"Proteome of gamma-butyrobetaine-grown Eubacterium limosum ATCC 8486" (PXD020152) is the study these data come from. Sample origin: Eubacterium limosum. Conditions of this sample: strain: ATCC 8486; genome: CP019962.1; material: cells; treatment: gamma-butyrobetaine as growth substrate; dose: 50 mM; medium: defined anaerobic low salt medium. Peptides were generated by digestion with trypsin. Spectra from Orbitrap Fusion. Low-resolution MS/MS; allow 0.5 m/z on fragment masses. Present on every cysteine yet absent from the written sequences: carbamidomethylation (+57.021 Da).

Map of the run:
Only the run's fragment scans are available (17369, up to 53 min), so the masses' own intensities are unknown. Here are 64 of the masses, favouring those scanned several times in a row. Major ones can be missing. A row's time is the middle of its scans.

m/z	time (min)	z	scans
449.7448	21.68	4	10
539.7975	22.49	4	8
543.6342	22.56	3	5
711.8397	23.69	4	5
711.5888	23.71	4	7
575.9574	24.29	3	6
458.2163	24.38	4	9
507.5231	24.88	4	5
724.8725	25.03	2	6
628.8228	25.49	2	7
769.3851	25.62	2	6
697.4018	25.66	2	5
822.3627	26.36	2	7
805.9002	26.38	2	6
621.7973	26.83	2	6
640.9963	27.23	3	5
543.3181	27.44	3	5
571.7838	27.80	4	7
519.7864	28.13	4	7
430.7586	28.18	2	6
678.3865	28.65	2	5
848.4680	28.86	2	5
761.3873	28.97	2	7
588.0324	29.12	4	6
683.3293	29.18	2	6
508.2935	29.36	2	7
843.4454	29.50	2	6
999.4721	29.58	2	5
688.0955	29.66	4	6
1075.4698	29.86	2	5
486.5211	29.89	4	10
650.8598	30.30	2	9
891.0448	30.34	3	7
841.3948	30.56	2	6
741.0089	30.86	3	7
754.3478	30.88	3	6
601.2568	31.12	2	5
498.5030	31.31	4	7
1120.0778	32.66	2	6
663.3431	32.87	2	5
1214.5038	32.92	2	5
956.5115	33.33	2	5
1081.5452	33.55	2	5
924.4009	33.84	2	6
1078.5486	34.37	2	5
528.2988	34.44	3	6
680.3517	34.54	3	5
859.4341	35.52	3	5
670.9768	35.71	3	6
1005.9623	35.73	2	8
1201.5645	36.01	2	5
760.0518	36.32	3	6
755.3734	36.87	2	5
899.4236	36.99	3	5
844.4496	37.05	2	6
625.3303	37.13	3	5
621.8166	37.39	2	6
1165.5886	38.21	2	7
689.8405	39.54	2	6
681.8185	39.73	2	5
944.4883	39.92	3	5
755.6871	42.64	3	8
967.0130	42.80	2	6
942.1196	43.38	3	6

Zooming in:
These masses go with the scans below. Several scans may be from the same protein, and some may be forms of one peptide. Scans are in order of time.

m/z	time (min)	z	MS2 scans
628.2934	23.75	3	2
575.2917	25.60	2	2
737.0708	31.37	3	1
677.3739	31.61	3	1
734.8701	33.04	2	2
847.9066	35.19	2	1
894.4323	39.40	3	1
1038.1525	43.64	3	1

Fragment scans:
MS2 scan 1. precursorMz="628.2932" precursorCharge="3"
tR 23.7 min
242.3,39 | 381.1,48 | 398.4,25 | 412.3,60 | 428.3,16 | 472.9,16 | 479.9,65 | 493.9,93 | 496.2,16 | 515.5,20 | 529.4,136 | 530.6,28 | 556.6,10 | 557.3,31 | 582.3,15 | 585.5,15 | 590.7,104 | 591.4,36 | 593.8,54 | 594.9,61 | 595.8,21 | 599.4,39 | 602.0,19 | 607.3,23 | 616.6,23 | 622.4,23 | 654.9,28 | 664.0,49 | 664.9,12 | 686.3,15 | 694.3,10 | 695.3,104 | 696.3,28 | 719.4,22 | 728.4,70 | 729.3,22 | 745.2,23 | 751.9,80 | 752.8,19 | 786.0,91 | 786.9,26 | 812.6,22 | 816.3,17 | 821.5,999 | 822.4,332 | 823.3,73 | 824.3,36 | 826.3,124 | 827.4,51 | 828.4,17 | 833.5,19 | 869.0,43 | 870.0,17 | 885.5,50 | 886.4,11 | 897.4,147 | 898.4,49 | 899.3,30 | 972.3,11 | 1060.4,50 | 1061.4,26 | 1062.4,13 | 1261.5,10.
Matched peaks: 381.1 [y3 +YAK]; 496.2 [y4 +D]; 695.3 [y6 +AQ]; 826.3 [y7 +M]; 897.4 [y8 +A]; 1060.4 [y9 +Y]; 599.4 [y10(2+) +H]; 664.0 [y11(2+) +E]; 728.4 [y12(2+) +E]; 786.0 [y13(2+) +D]; 821.5 [y14(2+) +A]; 885.5 [y15(2+) +K]; 242.3 [b2 +LK]; 557.3 [b5 +ADE]; 686.3 [b6 +E]; 412.3 [b7(2+) +H]; 493.9 [b8(2+) +Y]; 529.4 [b9(2+) +A]; 594.9 [b10(2+) +M]; 751.9 [b13(2+) +AQD]; 869.0 [b15(2+) +YA]; 607.3 [y5-17]; 696.3 [y6 13C]; 827.4 [y7 13C]; 898.4 [y8 13C]; 1061.4 [y9 13C]
Putative IDs:
1. LKADEEHYAMAQDYAK, probability 0.99

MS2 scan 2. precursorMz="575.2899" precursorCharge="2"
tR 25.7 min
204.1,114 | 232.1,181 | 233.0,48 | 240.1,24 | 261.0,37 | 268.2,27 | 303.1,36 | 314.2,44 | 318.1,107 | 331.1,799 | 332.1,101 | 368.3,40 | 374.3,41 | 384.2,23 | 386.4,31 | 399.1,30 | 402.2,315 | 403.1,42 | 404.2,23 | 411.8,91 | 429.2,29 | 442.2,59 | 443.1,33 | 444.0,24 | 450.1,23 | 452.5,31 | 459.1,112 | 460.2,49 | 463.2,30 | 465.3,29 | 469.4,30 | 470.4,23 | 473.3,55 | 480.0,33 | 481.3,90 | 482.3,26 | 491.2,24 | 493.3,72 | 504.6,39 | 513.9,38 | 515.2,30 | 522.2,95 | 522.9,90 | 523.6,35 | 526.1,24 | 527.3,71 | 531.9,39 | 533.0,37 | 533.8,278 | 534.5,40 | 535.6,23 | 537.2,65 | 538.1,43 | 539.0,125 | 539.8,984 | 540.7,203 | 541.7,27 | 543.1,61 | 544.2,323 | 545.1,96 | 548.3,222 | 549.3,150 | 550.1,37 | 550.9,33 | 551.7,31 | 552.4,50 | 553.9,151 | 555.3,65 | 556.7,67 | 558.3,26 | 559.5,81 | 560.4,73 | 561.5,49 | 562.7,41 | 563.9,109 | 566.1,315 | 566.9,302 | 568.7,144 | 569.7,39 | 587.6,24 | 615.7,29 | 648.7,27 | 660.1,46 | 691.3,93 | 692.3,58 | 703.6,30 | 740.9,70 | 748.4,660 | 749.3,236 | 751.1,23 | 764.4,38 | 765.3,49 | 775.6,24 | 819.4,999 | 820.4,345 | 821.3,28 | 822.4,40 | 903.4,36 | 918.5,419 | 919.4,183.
Matched peaks: 261.0 [y3 +GGK]; 318.1 [y4 +G]; 481.3 [y5 +Y]; 691.3 [y7 +IP]; 748.4 [y8 +G]; 819.4 [y9 +A]; 918.5 [y10 +V]; 232.1 [b2 +CA]; 331.1 [b3 +V]; 402.2 [b4 +A]; 459.1 [b5 +G]; 463.2 [y5-18]; 384.2 [b4-18]; 303.1 [a3]; 204.1 [y2 or a2]; 566.1 [p-18(2+)]; 403.1 [b4 13C]; 482.3 [y5 13C]; 749.3 [y8 13C]; 820.4 [y9 13C]; 919.4 [y10 13C]
Putative IDs:
1. CAVAGIPYGGGK, probability 0.99

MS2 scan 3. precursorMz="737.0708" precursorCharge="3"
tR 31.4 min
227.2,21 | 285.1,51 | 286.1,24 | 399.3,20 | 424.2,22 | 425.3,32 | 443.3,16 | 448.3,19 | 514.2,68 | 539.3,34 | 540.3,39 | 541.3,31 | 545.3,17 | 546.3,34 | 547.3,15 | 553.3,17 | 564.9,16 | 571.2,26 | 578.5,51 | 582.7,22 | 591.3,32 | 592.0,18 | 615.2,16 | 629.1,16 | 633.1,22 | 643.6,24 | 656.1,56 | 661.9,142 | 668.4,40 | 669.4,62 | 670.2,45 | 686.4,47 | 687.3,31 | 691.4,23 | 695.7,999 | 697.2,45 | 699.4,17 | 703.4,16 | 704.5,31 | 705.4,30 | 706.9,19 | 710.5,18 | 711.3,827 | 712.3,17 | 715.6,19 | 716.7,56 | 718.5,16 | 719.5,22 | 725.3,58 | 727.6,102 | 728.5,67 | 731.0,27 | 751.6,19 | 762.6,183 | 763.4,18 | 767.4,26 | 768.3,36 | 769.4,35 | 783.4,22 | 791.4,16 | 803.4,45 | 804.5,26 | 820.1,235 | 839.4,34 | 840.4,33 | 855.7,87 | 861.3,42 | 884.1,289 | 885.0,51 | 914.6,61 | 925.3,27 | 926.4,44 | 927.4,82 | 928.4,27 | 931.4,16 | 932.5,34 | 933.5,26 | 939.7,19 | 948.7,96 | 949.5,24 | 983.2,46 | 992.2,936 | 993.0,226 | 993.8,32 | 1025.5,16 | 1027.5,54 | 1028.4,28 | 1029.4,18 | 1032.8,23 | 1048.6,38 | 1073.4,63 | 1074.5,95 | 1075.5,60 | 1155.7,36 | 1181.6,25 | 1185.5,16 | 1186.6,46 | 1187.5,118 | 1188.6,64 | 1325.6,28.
Matched peaks: 1155.7 [y10]; 578.5 [y10(2+)]; 762.6 [y14(2+)]; 820.1 [y15(2+) +N(deam)]; 855.7 [y16(2+) +A]; 884.1 [y17(2+) +G]; 948.7 [y18(2+) +E]; 992.2 [y19(2+) +S]; 661.9 [y19(3+)]; 1048.6 [y20(2+) +I]; 227.2 [b2 +II]; 571.2 [b6]; 686.4 [b7 +N(deam)]; 425.3 [b4-18]; 668.4 [b7-18]
Putative IDs:
1. IISEGAN(deam)GPLTPEADEILIKK, probability 0.98

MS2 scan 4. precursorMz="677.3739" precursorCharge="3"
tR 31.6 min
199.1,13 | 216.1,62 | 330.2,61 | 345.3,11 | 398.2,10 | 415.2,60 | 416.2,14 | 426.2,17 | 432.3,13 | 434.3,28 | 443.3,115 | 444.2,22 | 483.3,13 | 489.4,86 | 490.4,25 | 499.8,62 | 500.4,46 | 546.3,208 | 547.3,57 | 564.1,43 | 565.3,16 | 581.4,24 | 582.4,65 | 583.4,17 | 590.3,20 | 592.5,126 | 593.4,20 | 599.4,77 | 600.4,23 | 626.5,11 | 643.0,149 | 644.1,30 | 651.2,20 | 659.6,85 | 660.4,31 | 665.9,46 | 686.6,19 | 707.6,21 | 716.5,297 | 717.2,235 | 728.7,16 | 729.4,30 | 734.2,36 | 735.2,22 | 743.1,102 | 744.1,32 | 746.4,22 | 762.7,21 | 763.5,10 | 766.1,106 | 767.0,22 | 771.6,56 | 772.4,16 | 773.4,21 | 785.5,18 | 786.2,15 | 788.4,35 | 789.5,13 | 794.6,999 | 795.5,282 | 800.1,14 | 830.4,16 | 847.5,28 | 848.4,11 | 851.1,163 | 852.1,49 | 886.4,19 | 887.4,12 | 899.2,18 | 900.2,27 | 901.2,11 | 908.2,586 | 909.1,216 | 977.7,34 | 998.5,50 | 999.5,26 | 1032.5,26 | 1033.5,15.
Matched peaks: 489.4 [y5]; 546.3 [y6 +G]; 659.6 [y7 +L]; 788.4 [y8 +E]; 998.5 [y10 +PL]; 499.8 [y10(2+)]; 592.5 [y12(2+) +GK]; 643.0 [y13(2+) +T]; 716.5 [y14(2+) +F]; 766.1 [y15(2+) +V]; 794.6 [y16(2+) +G]; 851.1 [y17(2+) +I]; 908.2 [y18(2+) +N]; 216.1 [b2 +SQ]; 330.2 [b3 +N]; 443.3 [b4 +I]; 599.4 [b6 +GV]; 746.4 [b7 +F]; 847.5 [b8 +T]; 1032.5 [b10 +GK]; 743.1 [b14(2+)]; 771.6 [b15(2+) +G]; 900.2 [b18(2+) +GSL]; 581.4 [b6-18]; 582.4 [b6-17]; 729.4 [b7-17]; 444.2 [b4 13C]; 490.4 [y5 13C]; 547.3 [y6 13C]; 583.4 [b6-17 13C]; 600.4 [b6 13C]; 660.4 [y7 13C]; 789.5 [y8 13C]; 848.4 [b8 13C]; 999.5 [y10 13C]; 1033.5 [b10 13C]
Putative IDs:
1. SQNIGVFTGKPLELGGSLGR, probability 0.99

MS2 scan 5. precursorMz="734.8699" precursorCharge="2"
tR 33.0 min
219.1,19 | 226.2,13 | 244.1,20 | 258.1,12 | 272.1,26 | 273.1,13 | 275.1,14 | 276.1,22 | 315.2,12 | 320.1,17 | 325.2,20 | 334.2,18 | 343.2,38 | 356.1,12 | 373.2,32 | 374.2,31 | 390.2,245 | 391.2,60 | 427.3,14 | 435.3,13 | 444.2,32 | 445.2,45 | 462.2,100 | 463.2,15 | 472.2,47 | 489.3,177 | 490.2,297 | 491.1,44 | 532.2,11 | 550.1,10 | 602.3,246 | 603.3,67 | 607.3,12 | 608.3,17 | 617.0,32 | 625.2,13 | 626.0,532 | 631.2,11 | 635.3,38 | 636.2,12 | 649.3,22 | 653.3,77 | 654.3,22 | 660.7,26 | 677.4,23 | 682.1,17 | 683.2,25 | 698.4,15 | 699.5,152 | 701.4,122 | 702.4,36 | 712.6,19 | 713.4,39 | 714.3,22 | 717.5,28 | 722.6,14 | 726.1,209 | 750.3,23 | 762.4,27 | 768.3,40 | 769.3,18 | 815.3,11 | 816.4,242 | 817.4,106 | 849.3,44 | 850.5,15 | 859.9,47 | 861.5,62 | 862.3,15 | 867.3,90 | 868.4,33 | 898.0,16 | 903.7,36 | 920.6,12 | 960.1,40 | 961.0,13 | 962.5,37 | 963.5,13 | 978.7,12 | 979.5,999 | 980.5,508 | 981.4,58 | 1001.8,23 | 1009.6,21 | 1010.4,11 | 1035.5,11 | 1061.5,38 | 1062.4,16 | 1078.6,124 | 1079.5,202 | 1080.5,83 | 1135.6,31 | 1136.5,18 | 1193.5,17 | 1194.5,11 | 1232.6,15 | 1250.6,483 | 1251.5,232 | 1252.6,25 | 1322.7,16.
Matched peaks: 276.1 [y2 +EK]; 390.2 [y3 +N]; 489.3 [y4 +V]; 602.3 [y5 +L]; 701.4 [y6 +V]; 816.4 [y7 +D]; 979.5 [y8 +Y]; 1078.6 [y9 +V]; 1135.6 [y10 +G]; 1250.6 [y11 +N(deam)]; 626.0 [y11(2+)]; 699.5 [y12(2+) +F]; 490.2 [b5]; 653.3 [b6 +Y]; 768.3 [b7 +D]; 867.3 [b8 +V]; 1079.5 [b10 +LV]; 635.3 [b6-18]; 750.3 [b7-18]; 849.3 [b8-18]; 462.2 [a5]; 726.1 [p-18(2+)]; 491.1 [b5 13C]; 603.3 [y5 13C]; 654.3 [b6 13C]; 702.4 [y6 13C]; 769.3 [b7 13C]; 817.4 [y7 13C]; 850.5 [b8-18 13C]; 868.4 [b8 13C]; 1080.5 [b10 13C]; 1136.5 [y10 13C]; 1251.5 [y11 13C]
Putative IDs:
1. AFN(deam)GVYDVLVNEK, probability 0.98

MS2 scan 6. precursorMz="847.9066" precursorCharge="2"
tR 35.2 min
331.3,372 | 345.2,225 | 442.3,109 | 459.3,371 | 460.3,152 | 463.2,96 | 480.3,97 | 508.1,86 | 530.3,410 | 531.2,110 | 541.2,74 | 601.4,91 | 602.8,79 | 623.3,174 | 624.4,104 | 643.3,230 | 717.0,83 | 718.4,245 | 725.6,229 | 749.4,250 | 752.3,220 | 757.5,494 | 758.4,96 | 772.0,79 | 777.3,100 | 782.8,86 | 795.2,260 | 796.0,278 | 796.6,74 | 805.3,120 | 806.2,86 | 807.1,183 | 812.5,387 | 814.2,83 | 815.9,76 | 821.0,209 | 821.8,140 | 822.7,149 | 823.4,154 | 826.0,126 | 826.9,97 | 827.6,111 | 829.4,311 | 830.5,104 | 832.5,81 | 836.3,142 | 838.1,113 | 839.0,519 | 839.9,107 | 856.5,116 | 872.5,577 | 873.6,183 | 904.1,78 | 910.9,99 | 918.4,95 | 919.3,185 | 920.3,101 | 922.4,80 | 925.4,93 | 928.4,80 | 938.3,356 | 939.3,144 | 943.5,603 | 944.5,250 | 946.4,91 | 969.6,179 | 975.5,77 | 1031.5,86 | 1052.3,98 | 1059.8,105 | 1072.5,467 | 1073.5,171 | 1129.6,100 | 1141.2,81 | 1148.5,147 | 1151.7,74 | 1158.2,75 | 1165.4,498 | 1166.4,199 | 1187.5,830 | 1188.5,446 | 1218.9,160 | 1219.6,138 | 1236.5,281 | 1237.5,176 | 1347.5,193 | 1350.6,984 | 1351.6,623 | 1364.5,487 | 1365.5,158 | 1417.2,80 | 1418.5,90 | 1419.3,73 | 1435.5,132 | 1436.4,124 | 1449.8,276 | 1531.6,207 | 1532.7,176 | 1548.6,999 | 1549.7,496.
Matched peaks: 331.3 [y3 +ALK]; 459.3 [y4 +Q]; 530.3 [y5 +A]; 643.3 [y6 +L]; 757.5 [y7 +N]; 872.5 [y8 +N(deam)]; 943.5 [y9 +A]; 1072.5 [y10 +E]; 1187.5 [y11 +D]; 1350.6 [y12 +Y]; 1449.8 [y13 +V]; 345.2 [b3 +MNV]; 508.1 [b4 +Y]; 623.3 [b5 +D]; 752.3 [b6 +E]; 823.4 [b7 +A]; 938.3 [b8 +N(deam)]; 1052.3 [b9 +N]; 1165.4 [b10 +L]; 1236.5 [b11 +A]; 1364.5 [b12 +Q]; 1435.5 [b13 +A]; 1548.6 [b14 +L]; 805.3 [b7-18]; 1148.5 [b10-17]; 1347.5 [b12-17]; 1418.5 [b13-17]; 1531.6 [b14-17]; 839.0 [p-18(2+)]; 460.3 [y4 13C]; 531.2 [y5 13C]; 758.4 [y7 13C]; 873.6 [y8 13C]; 939.3 [b8 13C]; 944.5 [y9 13C]; 1073.5 [y10 13C]; 1166.4 [b10 13C]; 1188.5 [y11 13C]; 1237.5 [b11 13C]; 1351.6 [y12 13C]; 1365.5 [b12 13C]; 1436.4 [b13 13C]; 1532.7 [b14-17 13C]; 1549.7 [b14 13C]
Putative IDs:
1. MNVYDEAN(deam)NLAQALK, probability 0.95

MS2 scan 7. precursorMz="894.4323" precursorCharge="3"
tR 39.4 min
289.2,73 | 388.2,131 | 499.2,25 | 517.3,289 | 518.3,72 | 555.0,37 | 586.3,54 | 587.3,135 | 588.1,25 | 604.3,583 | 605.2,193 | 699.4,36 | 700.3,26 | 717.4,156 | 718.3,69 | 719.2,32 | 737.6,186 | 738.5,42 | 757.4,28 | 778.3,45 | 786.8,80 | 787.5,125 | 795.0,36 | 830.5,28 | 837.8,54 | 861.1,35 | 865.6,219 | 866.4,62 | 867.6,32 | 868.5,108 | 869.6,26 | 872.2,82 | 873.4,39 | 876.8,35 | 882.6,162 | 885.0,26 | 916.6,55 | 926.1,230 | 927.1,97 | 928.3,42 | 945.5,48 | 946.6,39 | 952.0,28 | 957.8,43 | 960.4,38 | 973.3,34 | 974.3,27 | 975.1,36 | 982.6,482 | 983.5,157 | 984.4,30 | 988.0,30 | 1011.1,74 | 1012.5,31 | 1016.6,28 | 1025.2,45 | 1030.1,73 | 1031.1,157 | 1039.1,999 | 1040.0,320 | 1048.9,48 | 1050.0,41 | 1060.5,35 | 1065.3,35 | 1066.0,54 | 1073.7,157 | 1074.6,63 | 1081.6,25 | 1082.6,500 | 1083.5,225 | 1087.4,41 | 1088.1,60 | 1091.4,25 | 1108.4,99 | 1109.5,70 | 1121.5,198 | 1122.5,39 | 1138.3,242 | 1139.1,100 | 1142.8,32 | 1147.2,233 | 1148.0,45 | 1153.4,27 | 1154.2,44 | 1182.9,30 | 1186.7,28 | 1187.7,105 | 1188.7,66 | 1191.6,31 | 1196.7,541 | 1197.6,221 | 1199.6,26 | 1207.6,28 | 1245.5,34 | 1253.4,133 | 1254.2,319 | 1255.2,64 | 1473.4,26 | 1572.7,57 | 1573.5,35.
Matched peaks: 289.2 [y2 +NR]; 388.2 [y3 +V]; 517.3 [y4 +E]; 604.3 [y5 +S]; 717.4 [y6 +L]; 830.5 [y7 +L]; 945.5 [y8 +D]; 1108.4 [y9 +Y]; 1207.6 [y10 +V]; 1191.6 [y20(2+)]; 737.6 [b13(2+)]; 1572.7 [b14 +V]; 868.5 [b15(2+) +Y]; 926.1 [b16(2+) +D]; 982.6 [b17(2+) +L]; 1039.1 [b18(2+) +L]; 1082.6 [b19(2+) +S]; 1147.2 [b20(2+) +E]; 1196.7 [b21(2+) +V]; 1253.4 [b22(2+) +N]; 586.3 [y5-18]; 587.3 [y5-17]; 699.4 [y6-18]; 1073.7 [b19-18(2+)]; 1138.3 [b20-18(2+)]; 1187.7 [b21-18(2+)]; 518.3 [y4 13C]; 588.1 [y5-17 13C]; 605.2 [y5 13C]; 718.3 [y6 13C]; 1109.5 [y9 13C]; 1573.5 [b14 13C]
Putative IDs:
1. NAIDEMELDNKEAVYDLLSEVNR picked at isotope +1, probability 0.99

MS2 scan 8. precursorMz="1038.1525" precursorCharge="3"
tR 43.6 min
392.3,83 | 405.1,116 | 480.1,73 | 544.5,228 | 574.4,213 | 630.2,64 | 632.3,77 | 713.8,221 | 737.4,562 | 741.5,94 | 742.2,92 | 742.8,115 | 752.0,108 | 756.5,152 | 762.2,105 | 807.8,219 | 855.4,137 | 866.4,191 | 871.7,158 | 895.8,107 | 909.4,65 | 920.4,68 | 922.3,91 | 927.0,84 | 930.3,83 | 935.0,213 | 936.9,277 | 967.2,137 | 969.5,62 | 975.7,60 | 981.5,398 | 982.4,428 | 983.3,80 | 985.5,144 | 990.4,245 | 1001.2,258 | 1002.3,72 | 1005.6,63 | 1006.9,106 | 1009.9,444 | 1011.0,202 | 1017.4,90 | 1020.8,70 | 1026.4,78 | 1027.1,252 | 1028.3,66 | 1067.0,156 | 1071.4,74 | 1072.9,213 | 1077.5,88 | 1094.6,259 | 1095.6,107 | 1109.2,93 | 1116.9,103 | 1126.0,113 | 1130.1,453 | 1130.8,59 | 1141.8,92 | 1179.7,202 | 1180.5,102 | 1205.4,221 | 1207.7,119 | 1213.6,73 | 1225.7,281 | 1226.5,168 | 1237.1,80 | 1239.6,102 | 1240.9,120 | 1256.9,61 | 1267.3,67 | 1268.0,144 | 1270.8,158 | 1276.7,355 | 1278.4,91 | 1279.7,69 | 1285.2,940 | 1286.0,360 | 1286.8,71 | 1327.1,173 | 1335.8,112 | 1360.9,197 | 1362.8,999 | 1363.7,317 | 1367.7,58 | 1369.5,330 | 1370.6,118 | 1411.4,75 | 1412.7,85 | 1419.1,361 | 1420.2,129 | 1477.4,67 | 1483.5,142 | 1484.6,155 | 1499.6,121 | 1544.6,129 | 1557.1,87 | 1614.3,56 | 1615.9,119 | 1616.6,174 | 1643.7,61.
Matched peaks: 574.4 [y5]; 737.4 [y6 +Y]; 866.4 [y7 +E]; 981.5 [y8 +D]; 1094.6 [y9 +I]; 1225.7 [y10 +M]; 1285.2 [y22(2+)]; 1369.5 [y24(2+) +PA]; 1483.5 [y26(2+) +DI]; 544.5 [b5]; 756.5 [b7 +PD]; 855.4 [b8 +V]; 969.5 [b9 +N]; 1009.9 [b18(2+)]; 1327.1 [b23(2+)]; 1362.8 [b24(2+) +A]; 1419.1 [b25(2+) +I]; 1077.5 [y9-17]; 1001.2 [b18-18(2+)]; 1095.6 [y9 13C]; 1226.5 [y10 13C]
Putative IDs:
1. FDIPAPDVNTN(deam)GQIMSWMIDEYNAITR, probability 0.80
2. FDIPAPDVNTNGQ(deam)IMSWMIDEYNAITR, probability 0.10
3. FDIPAPDVN(deam)TNGQIMSWMIDEYNAITR, probability 0.05
The fragments leave the site open.

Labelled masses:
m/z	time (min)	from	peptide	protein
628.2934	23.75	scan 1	LKADEEHYAMAQDYAK	UPF0342 protein B2M23_07760 (A0AAC9QTI2)
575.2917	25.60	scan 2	CAVAGIPYGGGK	Glutamate dehydrogenase (A0AAC9QVE4)
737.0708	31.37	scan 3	IISEGAN(deam)GPLTPEADEILIKK	Glutamate dehydrogenase (A0AAC9QVE4)
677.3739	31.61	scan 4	SQNIGVFTGKPLELGGSLGR	Glutamate dehydrogenase (A0AAC9QVE4)
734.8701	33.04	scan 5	AFN(deam)GVYDVLVNEK	Glutamate dehydrogenase (A0AAC9QVE4)
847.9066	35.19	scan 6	MNVYDEAN(deam)NLAQALK	UPF0342 protein B2M23_07760 (A0AAC9QTI2)
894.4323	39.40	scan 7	NAIDEMELDNKEAVYDLLSEVNR picked at isotope +1	Glutamate dehydrogenase (A0AAC9QVE4)
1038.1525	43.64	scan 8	FDIPAPDVNTN(deam)GQIMSWMIDEYNAITR (site uncertain)	Glutamate dehydrogenase (A0AAC9QVE4)

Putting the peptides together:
- Scans 1 and 6: 2 peptides of UPF0342 protein B2M23_07760 (B2M23_07760, A0AAC9QTI2). These scans cover residues 1-15 and 30-45 of its 121 residues.
- Scans 2, 3, 4, 5, 7 and 8: 6 peptides of Glutamate dehydrogenase (B2M23_12815, A0AAC9QVE4). These scans cover residues 14-36, 94-105, 139-185, 311-331 and 378-390 of its 416 residues.